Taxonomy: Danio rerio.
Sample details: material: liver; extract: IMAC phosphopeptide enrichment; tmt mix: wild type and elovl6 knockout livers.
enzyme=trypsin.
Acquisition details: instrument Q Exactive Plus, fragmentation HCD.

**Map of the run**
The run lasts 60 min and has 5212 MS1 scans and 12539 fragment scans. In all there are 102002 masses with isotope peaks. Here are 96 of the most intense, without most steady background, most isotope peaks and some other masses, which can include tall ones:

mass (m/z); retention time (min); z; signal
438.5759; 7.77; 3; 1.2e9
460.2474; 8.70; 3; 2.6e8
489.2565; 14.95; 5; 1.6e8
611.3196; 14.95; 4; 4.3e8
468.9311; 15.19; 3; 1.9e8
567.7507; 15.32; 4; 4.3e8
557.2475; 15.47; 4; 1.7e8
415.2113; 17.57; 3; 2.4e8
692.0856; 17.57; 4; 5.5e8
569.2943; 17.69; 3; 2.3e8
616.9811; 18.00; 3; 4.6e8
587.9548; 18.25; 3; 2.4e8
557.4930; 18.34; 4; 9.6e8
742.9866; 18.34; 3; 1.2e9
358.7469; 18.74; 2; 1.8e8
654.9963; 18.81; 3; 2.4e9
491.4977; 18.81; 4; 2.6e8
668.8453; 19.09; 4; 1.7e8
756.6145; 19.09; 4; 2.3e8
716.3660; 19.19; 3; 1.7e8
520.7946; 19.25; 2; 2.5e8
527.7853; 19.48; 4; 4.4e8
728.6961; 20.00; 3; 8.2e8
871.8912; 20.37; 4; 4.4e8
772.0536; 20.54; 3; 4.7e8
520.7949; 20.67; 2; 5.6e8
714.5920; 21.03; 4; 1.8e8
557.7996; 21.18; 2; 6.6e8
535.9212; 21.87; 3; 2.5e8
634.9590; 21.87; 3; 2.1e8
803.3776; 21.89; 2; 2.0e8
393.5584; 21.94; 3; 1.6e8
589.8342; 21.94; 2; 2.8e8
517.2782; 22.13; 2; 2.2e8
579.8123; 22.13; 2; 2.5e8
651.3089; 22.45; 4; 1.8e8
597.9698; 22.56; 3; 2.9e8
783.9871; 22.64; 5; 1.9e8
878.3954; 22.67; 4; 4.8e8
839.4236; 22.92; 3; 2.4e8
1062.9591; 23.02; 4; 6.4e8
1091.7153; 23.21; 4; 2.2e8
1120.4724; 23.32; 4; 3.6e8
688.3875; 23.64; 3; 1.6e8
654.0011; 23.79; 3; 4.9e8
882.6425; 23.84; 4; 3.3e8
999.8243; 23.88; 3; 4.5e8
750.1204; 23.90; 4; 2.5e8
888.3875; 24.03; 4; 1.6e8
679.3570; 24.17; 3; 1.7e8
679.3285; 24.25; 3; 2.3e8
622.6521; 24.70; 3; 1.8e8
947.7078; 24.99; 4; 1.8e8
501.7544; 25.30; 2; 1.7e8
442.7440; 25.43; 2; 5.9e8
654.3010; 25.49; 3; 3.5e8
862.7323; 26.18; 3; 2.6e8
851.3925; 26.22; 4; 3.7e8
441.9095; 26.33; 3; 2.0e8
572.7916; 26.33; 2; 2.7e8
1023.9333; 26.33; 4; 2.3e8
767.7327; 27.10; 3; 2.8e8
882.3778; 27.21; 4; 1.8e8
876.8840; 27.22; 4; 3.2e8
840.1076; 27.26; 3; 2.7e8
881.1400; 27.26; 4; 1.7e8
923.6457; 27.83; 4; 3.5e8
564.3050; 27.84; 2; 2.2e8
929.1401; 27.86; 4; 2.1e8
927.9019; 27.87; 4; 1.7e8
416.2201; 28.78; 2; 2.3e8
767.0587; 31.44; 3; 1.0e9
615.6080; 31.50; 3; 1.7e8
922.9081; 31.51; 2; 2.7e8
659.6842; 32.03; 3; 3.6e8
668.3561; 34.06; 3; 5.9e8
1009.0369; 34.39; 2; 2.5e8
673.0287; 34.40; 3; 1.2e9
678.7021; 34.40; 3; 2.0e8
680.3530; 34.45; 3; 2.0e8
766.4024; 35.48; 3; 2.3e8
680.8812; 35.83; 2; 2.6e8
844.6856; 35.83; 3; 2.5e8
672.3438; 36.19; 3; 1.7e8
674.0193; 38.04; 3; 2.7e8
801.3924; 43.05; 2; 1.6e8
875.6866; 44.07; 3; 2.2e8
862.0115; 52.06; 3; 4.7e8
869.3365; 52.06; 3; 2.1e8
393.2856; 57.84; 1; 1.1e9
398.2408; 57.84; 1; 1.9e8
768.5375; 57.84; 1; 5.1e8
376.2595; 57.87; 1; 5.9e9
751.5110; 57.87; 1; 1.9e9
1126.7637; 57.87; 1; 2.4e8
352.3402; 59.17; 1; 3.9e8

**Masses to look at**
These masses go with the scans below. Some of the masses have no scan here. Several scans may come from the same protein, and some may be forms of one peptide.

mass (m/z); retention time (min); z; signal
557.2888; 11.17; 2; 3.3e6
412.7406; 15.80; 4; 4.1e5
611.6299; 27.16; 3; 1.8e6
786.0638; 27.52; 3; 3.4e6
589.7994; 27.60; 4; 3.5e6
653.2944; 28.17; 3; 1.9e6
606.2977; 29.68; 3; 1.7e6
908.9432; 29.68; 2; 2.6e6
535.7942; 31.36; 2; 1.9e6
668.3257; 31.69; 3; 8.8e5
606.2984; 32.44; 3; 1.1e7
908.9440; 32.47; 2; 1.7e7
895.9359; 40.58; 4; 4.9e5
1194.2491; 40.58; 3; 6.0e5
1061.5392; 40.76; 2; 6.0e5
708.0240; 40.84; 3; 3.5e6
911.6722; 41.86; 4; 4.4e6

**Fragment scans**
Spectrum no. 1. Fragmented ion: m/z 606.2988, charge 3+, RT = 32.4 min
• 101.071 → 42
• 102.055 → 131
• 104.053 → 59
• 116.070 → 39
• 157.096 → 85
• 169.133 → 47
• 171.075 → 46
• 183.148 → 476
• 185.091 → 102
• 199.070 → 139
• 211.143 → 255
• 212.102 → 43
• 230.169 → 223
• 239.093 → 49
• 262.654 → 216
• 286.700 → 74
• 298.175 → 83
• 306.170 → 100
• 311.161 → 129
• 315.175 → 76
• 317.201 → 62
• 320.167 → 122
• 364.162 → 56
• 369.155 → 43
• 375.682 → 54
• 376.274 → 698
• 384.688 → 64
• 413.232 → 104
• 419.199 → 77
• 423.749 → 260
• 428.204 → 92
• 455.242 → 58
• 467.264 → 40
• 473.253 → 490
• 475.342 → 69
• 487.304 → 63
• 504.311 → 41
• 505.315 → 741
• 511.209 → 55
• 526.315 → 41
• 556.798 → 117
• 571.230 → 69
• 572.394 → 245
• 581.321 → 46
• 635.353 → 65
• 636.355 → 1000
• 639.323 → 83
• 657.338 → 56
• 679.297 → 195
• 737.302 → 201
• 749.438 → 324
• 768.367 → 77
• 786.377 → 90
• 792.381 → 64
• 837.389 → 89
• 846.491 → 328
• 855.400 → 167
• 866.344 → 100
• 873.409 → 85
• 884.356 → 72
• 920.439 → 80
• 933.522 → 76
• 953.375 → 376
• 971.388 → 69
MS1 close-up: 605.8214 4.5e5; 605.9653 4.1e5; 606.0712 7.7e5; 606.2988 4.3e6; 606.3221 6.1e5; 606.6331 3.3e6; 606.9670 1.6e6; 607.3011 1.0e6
Fragment ions:
* 376.274 = y1
* 505.315 = y2
* 636.355 = y3
* 749.438 = y4
* 846.491 = y5
* 423.749 = y5 2+
* 933.522 = y6
* 467.264 = y6 2+
* 317.201 = b1
* 571.230 = b3
* 884.356 = b6
* 971.388 = b7
* 487.304 = y2-H2O
* 473.253 = b3-H3PO4
* 657.338 = b5-H3PO4
* 737.302 = b5-H2O
* 786.377 = b6-H3PO4
* 866.344 = b6-H2O
* 873.409 = b7-H3PO4
* 953.375 = b7-H2O
* 157.096 = int PS-CO
* 183.148 = int PL-CO
* 185.091 = int PS
* 211.143 = int PL
* 298.175 = int SPL
* 102.055 = imm. E
* 104.053 = imm. M
* 230.169 = whole tag
Rank 1: [+229.1629]-SSS[+79.9663]PSESPLMEK[+229.1629], probability 70%; or [+229.1629]-SS[+79.9663]SPSESPLMEK[+229.1629], probability 25%
Localization is not certain.
Source protein: Sodium-dependent phosphate transporter 1-B (slc20a1b, Q6PFM1)

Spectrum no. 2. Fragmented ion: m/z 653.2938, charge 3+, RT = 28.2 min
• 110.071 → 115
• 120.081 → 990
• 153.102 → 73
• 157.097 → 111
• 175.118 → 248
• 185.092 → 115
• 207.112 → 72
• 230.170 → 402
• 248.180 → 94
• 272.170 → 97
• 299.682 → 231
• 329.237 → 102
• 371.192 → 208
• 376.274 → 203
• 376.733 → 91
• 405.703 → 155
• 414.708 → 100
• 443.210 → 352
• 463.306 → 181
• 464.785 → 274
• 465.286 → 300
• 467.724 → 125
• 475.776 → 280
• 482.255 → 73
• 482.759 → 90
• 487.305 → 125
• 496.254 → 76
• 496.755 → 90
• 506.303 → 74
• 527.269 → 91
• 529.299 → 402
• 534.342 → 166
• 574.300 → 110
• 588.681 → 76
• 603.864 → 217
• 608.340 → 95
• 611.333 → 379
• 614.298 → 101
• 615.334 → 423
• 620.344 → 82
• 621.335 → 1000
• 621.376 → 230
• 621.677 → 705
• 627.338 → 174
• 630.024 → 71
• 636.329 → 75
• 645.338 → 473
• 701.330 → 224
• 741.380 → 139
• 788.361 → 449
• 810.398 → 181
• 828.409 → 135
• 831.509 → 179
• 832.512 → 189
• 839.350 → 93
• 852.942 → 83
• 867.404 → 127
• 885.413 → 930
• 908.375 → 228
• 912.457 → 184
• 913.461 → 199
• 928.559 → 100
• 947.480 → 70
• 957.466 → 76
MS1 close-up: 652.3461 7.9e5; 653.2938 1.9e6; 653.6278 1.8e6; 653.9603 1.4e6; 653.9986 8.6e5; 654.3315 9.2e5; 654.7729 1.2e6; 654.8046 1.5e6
Fragment ions:
* 175.118 = y1
* 527.269 = y4
* 614.298 = y5
* 701.330 = y6
* 788.361 = y7
* 885.413 = y8
* 443.210 = y8 2+
* 329.237 = b1
* 839.350 = b5
* 867.404 = y8-H2O
* 529.299 = b3-H3PO4
* 741.380 = b5-H3PO4
* 828.409 = b6-H3PO4
* 908.375 = b6-H2O
* 110.071 = imm. H
* 120.081 = imm. F
* 230.170 = whole tag
Rank 1: [+229.1629]-VMS[+79.9663]PDSFPSSSSQHR, probability 99%
Source protein: Chromodomain-helicase-DNA-binding protein 9 isoform X1 (chd9, A0A8M2BGA5)

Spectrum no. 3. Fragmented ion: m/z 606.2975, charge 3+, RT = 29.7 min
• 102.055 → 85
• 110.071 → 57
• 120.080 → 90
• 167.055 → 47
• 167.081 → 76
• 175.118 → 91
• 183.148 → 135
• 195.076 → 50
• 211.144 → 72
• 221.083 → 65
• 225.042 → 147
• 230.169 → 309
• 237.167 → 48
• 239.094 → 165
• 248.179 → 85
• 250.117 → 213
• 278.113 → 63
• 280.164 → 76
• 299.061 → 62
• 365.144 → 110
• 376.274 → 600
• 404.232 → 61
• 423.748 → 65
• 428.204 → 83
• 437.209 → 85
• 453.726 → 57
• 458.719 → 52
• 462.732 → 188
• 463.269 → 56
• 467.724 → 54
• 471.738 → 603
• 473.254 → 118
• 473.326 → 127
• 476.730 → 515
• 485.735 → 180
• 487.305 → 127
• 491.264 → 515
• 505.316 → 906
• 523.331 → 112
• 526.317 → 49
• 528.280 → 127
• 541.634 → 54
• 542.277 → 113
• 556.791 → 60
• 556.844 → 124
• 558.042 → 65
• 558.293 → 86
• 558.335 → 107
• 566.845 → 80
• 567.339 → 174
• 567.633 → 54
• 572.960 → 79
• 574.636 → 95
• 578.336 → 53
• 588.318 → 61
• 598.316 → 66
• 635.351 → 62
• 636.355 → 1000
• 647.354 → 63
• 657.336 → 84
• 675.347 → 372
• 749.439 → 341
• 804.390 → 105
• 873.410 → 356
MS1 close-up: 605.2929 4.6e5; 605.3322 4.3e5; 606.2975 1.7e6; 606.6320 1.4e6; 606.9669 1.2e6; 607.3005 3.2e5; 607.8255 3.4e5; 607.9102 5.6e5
Fragment ions:
* 376.274 = y1
* 505.316 = y2
* 636.355 = y3
* 749.439 = y4
* 423.748 = y5 2+
* 404.232 = b2
* 491.264 = b3
* 588.318 = b4
* 675.347 = b5
* 804.390 = b6
* 487.305 = y2-H2O
* 473.254 = b3-H2O
* 657.336 = b5-H2O
* 873.410 = b7-H3PO4
* 463.269 = a3
* 647.354 = a5
* 183.148 = int PL-CO
* 211.144 = int PL
* 102.055 = imm. E
* 230.169 = whole tag
Rank 1: [+229.1629]-SSSPSES[+79.9663]PLMEK[+229.1629], probability 99%
Source protein: Sodium-dependent phosphate transporter 1-B (slc20a1b, Q6PFM1)

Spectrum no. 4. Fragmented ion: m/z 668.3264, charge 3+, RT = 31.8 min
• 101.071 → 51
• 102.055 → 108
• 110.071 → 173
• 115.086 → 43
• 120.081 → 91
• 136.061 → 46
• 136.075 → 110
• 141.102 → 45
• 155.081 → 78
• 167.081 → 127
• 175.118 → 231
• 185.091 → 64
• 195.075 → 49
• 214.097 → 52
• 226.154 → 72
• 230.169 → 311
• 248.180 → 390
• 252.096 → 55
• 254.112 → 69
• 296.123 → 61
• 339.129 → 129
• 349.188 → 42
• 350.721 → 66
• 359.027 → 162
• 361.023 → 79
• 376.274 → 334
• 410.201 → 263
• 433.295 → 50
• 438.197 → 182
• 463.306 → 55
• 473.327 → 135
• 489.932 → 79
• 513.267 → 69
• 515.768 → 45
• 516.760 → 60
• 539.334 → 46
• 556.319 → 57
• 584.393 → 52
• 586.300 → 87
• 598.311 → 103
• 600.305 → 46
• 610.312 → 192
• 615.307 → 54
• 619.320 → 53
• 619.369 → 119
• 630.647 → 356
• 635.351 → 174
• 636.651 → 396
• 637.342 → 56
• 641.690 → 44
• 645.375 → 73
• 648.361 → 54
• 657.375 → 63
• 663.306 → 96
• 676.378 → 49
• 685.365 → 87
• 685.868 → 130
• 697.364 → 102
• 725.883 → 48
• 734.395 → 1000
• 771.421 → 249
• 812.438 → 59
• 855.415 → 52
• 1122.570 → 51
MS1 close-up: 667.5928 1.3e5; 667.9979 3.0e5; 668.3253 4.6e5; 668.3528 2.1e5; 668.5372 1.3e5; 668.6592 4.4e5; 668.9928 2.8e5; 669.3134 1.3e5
Fragment ions:
* 175.118 = y1
* 102.055 = imm. E
* 110.071 = imm. H
* 230.169 = whole tag
Rank 1: [+229.1629]-PESDHGGVT[+79.9663]LSPEGRR, probability 15%; or [+229.1629]-DSPGVPPS[+79.9663]ANAHQLFR as its M+1 isotope, probability 10%

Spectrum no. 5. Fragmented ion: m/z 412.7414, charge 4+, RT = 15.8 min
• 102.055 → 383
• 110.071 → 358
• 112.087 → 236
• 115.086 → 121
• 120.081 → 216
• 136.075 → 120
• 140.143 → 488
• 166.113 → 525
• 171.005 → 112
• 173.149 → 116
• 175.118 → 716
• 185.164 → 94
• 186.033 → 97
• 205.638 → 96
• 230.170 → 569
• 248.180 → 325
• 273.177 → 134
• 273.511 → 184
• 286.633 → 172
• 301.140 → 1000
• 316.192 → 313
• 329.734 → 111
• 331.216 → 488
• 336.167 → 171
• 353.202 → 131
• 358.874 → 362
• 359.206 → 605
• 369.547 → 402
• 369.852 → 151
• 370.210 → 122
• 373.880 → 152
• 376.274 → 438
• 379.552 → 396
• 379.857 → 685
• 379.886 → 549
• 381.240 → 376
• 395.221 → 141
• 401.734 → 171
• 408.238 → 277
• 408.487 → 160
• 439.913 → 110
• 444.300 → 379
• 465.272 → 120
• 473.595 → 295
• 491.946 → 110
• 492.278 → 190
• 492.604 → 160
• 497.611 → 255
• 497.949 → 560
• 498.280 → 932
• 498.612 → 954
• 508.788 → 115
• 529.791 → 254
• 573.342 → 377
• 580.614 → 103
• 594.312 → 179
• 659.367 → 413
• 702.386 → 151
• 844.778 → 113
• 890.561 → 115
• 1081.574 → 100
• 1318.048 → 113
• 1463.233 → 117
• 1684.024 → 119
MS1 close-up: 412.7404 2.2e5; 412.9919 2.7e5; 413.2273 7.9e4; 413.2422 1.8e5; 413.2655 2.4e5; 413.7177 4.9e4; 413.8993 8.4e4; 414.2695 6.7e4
Fragment ions:
* 175.118 = y1
* 166.113 = y2 2+
* 273.177 = y4 3+
* 316.192 = y5 3+
* 359.206 = y6 3+
* 439.913 = y8 3+
* 331.216 = b1
* 444.300 = b2
* 573.342 = b3
* 702.386 = b4
* 659.367 = b7 2+
* 491.946 = b8 3+
* 465.272 = y5-NH3 2+
* 529.791 = y6-NH3 2+
* 594.312 = y7-NH3 2+
* 408.238 = precursor-H2O 4+
* 408.487 = precursor-NH3 4+
* 102.055 = imm. E
* 112.087 = imm. R-NH3
* 230.170 = whole tag
* 492.278 = b8 3+ isotope
Rank 1: [+229.1629]-TLEEEK[+229.1629]ERR, probability 99%
Source protein: FAS-associated factor 2 (faf2, B3DID0)

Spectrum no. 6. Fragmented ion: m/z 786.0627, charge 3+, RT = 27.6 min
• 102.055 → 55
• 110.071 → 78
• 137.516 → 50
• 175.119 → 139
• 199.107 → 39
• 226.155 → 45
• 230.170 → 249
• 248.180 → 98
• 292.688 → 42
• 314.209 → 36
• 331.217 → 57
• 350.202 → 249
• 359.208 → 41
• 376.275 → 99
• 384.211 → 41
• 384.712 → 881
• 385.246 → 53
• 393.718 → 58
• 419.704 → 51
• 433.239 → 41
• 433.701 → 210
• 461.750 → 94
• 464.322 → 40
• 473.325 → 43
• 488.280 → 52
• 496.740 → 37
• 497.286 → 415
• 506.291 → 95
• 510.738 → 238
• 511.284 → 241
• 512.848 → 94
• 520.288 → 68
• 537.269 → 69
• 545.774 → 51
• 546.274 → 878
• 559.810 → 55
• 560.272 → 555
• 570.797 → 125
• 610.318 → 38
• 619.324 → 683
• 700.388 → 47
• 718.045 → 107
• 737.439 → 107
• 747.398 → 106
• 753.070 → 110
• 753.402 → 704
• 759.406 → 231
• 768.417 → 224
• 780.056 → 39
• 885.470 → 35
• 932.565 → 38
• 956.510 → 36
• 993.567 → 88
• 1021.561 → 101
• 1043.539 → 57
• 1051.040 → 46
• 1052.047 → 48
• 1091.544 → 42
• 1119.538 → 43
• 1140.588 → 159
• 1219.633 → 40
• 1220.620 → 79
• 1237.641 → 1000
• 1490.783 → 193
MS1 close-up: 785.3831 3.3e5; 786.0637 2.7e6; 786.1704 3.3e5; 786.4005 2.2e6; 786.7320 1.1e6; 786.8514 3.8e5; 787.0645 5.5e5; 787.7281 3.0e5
Fragment ions:
* 175.119 = y1
* 700.388 = y5
* 885.470 = y7
* 956.510 = y8
* 1043.539 = y9
* 1140.588 = y10
* 570.797 = y10 2+
* 1237.641 = y11
* 619.324 = y11 2+
* 1490.783 = y14
* 331.217 = b1
* 292.688 = b3 2+
* 350.202 = b4 2+
* 433.701 = b5 2+
* 510.738 = b7 2+
* 1119.538 = b8
* 560.272 = b8 2+
* 1219.633 = y11-H2O
* 1220.620 = y11-NH3
* 610.318 = y11-H2O 2+
* 768.417 = b5-H3PO4
* 384.712 = b5-H3PO4 2+
* 433.239 = b6-H3PO4 2+
* 461.750 = b7-H3PO4 2+
* 1021.561 = b8-H3PO4
* 511.284 = b8-H3PO4 2+
* 559.810 = b9-H3PO4 2+
* 1091.544 = a8
* 753.402 = precursor-H3PO4 3+
* 780.056 = precursor-H2O 3+
* 110.071 = imm. H
* 230.170 = whole tag
Rank 1: [+229.1629]-TPRDS[+79.9663]PGVPPSANAHQLFR, probability 99%
Source protein: Ribosomal protein S6 kinase (rps6ka3a, A0A0R4ID09)

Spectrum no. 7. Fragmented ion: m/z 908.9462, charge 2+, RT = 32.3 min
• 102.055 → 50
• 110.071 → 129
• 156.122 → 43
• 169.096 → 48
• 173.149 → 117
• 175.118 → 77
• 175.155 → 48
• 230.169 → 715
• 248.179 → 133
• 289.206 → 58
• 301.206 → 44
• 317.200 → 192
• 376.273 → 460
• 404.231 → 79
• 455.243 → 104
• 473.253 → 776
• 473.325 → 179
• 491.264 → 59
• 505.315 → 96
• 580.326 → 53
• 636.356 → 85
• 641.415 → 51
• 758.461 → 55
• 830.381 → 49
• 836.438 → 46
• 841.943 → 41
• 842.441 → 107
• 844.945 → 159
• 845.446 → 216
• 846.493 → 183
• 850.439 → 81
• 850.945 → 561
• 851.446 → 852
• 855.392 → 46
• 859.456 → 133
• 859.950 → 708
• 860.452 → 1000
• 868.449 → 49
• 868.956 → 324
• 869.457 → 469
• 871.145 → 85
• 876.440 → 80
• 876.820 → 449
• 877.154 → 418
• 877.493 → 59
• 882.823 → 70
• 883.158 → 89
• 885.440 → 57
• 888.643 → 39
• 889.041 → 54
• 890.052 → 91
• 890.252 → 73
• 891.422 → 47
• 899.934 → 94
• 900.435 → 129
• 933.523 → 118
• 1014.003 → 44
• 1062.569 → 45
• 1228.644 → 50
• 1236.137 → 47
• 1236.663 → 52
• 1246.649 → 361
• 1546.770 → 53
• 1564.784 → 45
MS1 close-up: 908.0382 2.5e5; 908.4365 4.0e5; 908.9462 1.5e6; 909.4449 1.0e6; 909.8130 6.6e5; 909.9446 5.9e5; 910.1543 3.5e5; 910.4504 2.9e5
The same neutral mass as scan 3, in a different charge state, but 3 min later. A modification may sit on another residue here, which would move the fragments between the two sites. Recurring here: scan 3's b2, y1, y2 and y3.
Fragment ions:
* 376.273 = y1
* 505.315 = y2
* 636.356 = y3
* 846.493 = y5
* 933.523 = y6
* 1062.569 = y7
* 1246.649 = y9
* 317.200 = b1
* 404.231 = b2
* 1228.644 = y9-H2O
* 473.253 = b3-H3PO4
* 289.206 = a1
* 859.950 = precursor-H3PO4 2+
* 899.934 = precursor-H2O 2+
* 102.055 = imm. E
* 230.169 = whole tag
* 860.452 = precursor-H3PO4 2+ isotope
* 900.435 = precursor-H2O 2+ isotope
Rank 1: [+229.1629]-SSS[+79.9663]PSESPLMEK[+229.1629], probability 85%; or [+229.1629]-SSSPS[+79.9663]ESPLMEK[+229.1629], probability 10%
Localization is not certain.
Source protein: Sodium-dependent phosphate transporter 1-B (slc20a1b, Q6PFM1)

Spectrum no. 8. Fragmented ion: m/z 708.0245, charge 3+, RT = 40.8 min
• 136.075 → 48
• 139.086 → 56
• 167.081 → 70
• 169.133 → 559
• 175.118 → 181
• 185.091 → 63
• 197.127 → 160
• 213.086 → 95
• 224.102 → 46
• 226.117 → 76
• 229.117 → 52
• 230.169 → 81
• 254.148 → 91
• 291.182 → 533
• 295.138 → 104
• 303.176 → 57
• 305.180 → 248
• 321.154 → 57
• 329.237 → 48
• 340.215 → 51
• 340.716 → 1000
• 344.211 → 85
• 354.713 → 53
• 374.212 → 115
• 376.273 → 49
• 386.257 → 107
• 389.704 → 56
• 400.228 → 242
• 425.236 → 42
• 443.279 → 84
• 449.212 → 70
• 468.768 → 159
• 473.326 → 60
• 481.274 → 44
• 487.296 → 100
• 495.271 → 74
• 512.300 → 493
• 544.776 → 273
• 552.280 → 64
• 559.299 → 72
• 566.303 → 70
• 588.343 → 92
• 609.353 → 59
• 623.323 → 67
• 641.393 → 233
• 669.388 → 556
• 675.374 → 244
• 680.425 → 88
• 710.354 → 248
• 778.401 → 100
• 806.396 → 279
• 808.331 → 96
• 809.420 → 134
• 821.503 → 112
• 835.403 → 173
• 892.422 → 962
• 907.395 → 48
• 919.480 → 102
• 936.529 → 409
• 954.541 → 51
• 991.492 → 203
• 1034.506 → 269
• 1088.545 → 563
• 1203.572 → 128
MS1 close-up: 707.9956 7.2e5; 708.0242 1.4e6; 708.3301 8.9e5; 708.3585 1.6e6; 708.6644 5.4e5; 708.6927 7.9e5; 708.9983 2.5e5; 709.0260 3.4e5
Fragment ions:
* 175.118 = y1
* 303.176 = y2
* 374.212 = y3
* 487.296 = y4
* 588.343 = y5
* 675.374 = y6
* 835.403 = y7
* 892.422 = y8
* 991.492 = y9
* 1088.545 = y10
* 544.776 = y10 2+
* 1203.572 = y11
* 344.211 = b1
* 443.279 = b2
* 806.396 = b5
* 919.480 = b6
* 1034.506 = b7
* 512.300 = b3-H3PO4
* 609.353 = b4-H3PO4
* 821.503 = b6-H3PO4
* 936.529 = b7-H3PO4
* 778.401 = a5
* 169.133 = int PV-CO
* 185.091 = int DP-CO
* 197.127 = int PV
* 213.086 = int DP
* 229.117 = int LD
* 254.148 = int PVG
* 425.236 = int PVLD
* 230.169 = whole tag
Rank 1: [+229.1629]-NVS[+79.9663]PVLDPVGC[+57.0215]STLAQR, probability 99%
Source protein: Ribosomal protein S6 kinase (rps6ka3a, A0A0R4ID09)

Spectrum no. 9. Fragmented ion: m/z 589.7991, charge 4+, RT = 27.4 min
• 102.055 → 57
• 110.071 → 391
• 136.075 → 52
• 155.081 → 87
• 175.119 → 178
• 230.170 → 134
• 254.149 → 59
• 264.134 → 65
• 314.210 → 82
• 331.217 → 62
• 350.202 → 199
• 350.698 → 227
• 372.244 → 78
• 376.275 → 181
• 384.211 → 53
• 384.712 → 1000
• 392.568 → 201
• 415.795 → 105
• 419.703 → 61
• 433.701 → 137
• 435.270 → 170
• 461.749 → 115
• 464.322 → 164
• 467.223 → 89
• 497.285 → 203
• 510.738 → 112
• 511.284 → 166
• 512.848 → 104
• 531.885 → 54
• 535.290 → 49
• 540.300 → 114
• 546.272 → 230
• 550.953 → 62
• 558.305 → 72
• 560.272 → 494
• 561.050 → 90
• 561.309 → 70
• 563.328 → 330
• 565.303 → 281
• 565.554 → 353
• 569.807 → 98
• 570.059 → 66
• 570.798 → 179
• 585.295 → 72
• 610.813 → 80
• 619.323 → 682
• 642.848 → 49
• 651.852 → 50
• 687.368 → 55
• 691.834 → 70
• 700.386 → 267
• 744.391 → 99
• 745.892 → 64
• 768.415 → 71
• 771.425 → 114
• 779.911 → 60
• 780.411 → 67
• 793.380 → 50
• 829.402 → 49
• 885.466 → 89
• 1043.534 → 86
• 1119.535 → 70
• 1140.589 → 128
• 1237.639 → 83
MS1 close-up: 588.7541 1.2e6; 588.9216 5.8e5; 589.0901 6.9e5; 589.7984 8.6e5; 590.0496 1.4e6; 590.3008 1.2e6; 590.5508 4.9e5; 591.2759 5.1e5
Same neutral mass as scan 6, at another charge and at about the same time. The peaks in common include that scan's y1, y5, y7, y9, y10, y10 2+, y11 and y11 2+.
Fragment ions:
* 175.119 = y1
* 435.270 = y3
* 563.328 = y4
* 700.386 = y5
* 350.698 = y5 2+
* 771.425 = y6
* 885.466 = y7
* 1043.534 = y9
* 1140.589 = y10
* 570.798 = y10 2+
* 1237.639 = y11
* 619.323 = y11 2+
* 745.892 = y14 2+
* 331.217 = b1
* 350.202 = b4 2+
* 433.701 = b5 2+
* 510.738 = b7 2+
* 1119.535 = b8
* 560.272 = b8 2+
* 793.380 = b13 2+
* 610.813 = y11-NH3 2+
* 780.411 = y15-H3PO4 2+
* 768.415 = b5-H3PO4
* 384.712 = b5-H3PO4 2+
* 461.749 = b7-H3PO4 2+
* 511.284 = b8-H3PO4 2+
* 651.852 = b11-H3PO4 2+
* 691.834 = b11-H2O 2+
* 687.368 = b12-H3PO4 2+
* 744.391 = b13-H3PO4 2+
* 779.911 = b14-H3PO4 2+
* 565.303 = precursor-H3PO4 4+
* 585.295 = precursor-H2O 4+
* 155.081 = int PG
* 254.149 = int PGV
* 467.223 = int PPSAN
* 535.290 = int PGVPPS
* 110.071 = imm. H
* 230.170 = whole tag
* 565.554 = precursor-H3PO4 4+ isotope
Rank 1: [+229.1629]-TPRDS[+79.9663]PGVPPSANAHQLFR, probability 99%
Source protein: Ribosomal protein S6 kinase (rps6ka3a, A0A0R4ID09)

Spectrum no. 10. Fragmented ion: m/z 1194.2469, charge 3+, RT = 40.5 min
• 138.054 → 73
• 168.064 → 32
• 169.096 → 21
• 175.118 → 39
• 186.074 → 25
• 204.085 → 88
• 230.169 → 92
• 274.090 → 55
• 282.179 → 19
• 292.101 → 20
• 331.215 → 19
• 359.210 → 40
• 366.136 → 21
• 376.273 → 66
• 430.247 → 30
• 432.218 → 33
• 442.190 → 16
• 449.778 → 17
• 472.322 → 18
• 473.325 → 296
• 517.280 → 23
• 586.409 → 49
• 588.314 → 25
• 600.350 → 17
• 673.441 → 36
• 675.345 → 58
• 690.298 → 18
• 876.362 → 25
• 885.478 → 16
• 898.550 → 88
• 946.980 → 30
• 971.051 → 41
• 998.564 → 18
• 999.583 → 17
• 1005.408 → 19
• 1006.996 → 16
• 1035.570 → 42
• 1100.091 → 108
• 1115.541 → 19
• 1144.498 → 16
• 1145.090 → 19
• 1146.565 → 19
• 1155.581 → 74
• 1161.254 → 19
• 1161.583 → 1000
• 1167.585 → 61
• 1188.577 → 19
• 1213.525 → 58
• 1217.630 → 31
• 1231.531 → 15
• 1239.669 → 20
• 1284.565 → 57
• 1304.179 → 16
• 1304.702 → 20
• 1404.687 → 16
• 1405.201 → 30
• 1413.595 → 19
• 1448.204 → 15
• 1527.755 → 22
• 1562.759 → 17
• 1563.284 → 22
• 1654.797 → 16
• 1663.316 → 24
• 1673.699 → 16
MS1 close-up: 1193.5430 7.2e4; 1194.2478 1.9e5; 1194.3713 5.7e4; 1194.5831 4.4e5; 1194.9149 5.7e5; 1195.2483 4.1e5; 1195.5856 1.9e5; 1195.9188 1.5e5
Fragment ions:
* 175.118 = y1
* 432.218 = y4
* 690.298 = y6
* 876.362 = y8
* 1005.408 = y9
* 359.210 = b1
* 430.247 = b2
* 517.280 = b3
* 588.314 = b4
* 675.345 = b5
* 885.478 = b7
* 998.564 = b8
* 971.051 = b14 2+
* 1035.570 = b15 2+
* 1100.091 = b16 2+
* 1284.565 = y12-H3PO4
* 1413.595 = y13-H3PO4
* 1006.996 = y16-H3PO4 2+
* 1404.687 = y23-H3PO4 2+
* 1448.204 = y24-H3PO4 2+
* 1562.759 = y27-H3PO4 2+
* 1239.669 = b19-H3PO4 2+
* 1304.179 = b20-H3PO4 2+
* 331.215 = a1
* 1161.583 = precursor-H3PO4 3+
* 230.169 = whole tag
* 1405.201 = y23-H3PO4 2+ isotope
Rank 1: [+229.1629]-EASASPLLNQTELK[+229.1629]EEPLS[+79.9663]EGEEEAGER, probability 99%
Source protein: Chromodomain-helicase-DNA-binding protein 9 isoform X1 (chd9, A0A8M2BGA5)

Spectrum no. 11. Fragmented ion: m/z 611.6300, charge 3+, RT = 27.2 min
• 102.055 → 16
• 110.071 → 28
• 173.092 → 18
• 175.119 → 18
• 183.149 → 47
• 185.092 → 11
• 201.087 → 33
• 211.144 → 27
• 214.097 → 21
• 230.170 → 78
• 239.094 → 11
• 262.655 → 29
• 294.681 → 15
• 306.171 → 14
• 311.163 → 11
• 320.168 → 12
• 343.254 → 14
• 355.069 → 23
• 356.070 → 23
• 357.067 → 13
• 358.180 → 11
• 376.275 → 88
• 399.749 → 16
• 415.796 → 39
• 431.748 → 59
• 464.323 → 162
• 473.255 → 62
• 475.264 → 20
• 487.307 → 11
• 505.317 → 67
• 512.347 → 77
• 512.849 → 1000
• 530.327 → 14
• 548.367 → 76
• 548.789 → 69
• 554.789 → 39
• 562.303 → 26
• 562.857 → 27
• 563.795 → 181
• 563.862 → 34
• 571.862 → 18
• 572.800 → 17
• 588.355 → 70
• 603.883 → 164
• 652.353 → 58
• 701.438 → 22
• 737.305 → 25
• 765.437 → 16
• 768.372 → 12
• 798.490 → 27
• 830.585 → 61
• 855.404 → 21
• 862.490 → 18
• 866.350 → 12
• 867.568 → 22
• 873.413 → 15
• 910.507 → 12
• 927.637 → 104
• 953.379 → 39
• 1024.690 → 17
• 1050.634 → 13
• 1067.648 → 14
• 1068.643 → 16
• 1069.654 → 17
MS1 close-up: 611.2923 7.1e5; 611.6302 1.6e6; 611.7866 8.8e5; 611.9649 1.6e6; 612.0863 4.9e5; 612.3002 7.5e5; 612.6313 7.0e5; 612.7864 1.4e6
Relative to scan 7, this peptide measures about 15.99 Da heavier. Recurring here: scan 7's y1 and y2. Shifted by that mass: that scan's y3 to 652.353, y5 to 862.490.
Fragment ions:
* 376.275 = y1
* 505.317 = y2
* 652.353 = y3
* 765.437 = y4
* 862.490 = y5
* 431.748 = y5 2+
* 475.264 = y6 2+
* 487.307 = y2-H2O
* 588.355 = y3-CH4SO
* 701.438 = y4-CH4SO
* 798.490 = y5-CH4SO
* 399.749 = y5-CH4SO 2+
* 473.255 = b3-H3PO4
* 737.305 = b5-H2O
* 866.350 = b6-H2O
* 873.413 = b7-H3PO4
* 953.379 = b7-H2O
* 102.055 = imm. E
* 230.170 = whole tag
Rank 1: [+229.1629]-SSS[+79.9663]PSESPLM[+15.9949]EK[+229.1629], probability 70%; or [+229.1629]-SS[+79.9663]SPSESPLM[+15.9949]EK[+229.1629], probability 15%
Localization is not certain.
Source protein: Sodium-dependent phosphate transporter 1-B (slc20a1b, Q6PFM1)

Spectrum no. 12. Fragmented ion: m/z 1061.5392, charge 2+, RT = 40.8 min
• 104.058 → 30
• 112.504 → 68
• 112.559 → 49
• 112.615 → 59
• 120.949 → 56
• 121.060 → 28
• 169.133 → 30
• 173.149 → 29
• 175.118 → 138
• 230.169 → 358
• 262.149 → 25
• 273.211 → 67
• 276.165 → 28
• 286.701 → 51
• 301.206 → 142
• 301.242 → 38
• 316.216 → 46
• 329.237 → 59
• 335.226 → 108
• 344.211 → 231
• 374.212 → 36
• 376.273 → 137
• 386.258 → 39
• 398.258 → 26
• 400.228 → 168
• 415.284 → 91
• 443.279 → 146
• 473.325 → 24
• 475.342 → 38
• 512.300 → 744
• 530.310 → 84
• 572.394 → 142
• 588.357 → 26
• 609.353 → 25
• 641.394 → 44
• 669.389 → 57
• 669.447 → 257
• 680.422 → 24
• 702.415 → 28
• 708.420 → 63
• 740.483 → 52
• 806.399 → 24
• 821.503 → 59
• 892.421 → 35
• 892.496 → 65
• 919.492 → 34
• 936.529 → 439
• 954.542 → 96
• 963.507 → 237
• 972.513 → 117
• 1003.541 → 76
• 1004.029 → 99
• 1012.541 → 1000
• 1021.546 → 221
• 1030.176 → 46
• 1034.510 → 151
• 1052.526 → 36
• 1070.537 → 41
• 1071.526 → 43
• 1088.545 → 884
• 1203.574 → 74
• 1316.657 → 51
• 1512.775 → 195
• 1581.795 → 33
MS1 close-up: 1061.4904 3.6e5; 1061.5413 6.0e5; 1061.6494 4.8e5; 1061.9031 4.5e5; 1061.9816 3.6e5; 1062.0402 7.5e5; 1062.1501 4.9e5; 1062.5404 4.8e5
Same neutral mass as scan 8, in a different charge state and at about the same time. Recurring here: scan 8's b2, b5, b7, y1, y3, y8, y10 and y11.
Fragment ions:
* 175.118 = y1
* 374.212 = y3
* 892.421 = y8
* 1088.545 = y10
* 1203.574 = y11
* 1316.657 = y12
* 1512.775 = y14
* 344.211 = b1
* 443.279 = b2
* 806.399 = b5
* 1034.510 = b7
* 1070.537 = y10-H2O
* 1071.526 = y10-NH3
* 1581.795 = y15-H3PO4
* 512.300 = b3-H3PO4
* 609.353 = b4-H3PO4
* 708.420 = b5-H3PO4
* 821.503 = b6-H3PO4
* 936.529 = b7-H3PO4
* 316.216 = a1
* 415.284 = a2
* 1012.541 = precursor-H3PO4 2+
* 1052.526 = precursor-H2O 2+
* 230.169 = whole tag
Rank 1: [+229.1629]-NVS[+79.9663]PVLDPVGC[+57.0215]STLAQR, probability 90%
Source protein: Ribosomal protein S6 kinase (rps6ka3a, A0A0R4ID09)

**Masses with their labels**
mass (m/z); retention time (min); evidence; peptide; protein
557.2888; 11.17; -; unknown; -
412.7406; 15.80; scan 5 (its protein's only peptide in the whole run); [+229.1629]-TLEEEK[+229.1629]ERR; faf2 (rests on one peptide)
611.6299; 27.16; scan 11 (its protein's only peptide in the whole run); [+229.1629]-SSS[+79.9663]PSESPLM[+15.9949]EK[+229.1629] (site uncertain); slc20a1b (rests on one peptide)
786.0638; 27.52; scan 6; [+229.1629]-TPRDS[+79.9663]PGVPPSANAHQLFR; rps6ka3a
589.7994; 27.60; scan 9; [+229.1629]-TPRDS[+79.9663]PGVPPSANAHQLFR; rps6ka3a
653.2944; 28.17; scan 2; [+229.1629]-VMS[+79.9663]PDSFPSSSSQHR; chd9
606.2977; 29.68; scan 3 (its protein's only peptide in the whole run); [+229.1629]-SSSPSES[+79.9663]PLMEK[+229.1629]; slc20a1b (rests on one peptide)
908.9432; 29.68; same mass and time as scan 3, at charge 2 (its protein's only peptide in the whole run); [+229.1629]-SSSPSES[+79.9663]PLMEK[+229.1629]; slc20a1b (rests on one peptide)
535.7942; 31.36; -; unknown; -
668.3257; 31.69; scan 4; [+229.1629]-PESDHGGVT[+79.9663]LSPEGRR (only a guess); -
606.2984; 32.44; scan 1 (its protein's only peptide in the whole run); [+229.1629]-SSS[+79.9663]PSESPLMEK[+229.1629] (site uncertain); slc20a1b (rests on one peptide)
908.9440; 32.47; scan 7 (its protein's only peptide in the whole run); [+229.1629]-SSS[+79.9663]PSESPLMEK[+229.1629] (site uncertain); slc20a1b (rests on one peptide)
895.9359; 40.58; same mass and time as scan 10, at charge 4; [+229.1629]-EASASPLLNQTELK[+229.1629]EEPLS[+79.9663]EGEEEAGER; chd9
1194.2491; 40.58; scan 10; [+229.1629]-EASASPLLNQTELK[+229.1629]EEPLS[+79.9663]EGEEEAGER; chd9
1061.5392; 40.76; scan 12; [+229.1629]-NVS[+79.9663]PVLDPVGC[+57.0215]STLAQR; rps6ka3a
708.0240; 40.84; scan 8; [+229.1629]-NVS[+79.9663]PVLDPVGC[+57.0215]STLAQR; rps6ka3a
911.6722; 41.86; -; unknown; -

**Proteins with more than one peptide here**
- Scans 2 and 10: 2 peptides of Chromodomain-helicase-DNA-binding protein 9 isoform X1 (chd9, A0A8M2BGA5). These scans cover residues 607-621 and 2114-2141 of its 2952 residues.
- Scans 6, 8, 9 and 12: 2 peptides of Ribosomal protein S6 kinase (rps6ka3a, A0A0R4ID09). These scans cover residues 356-374 and 706-722 of its 733 residues.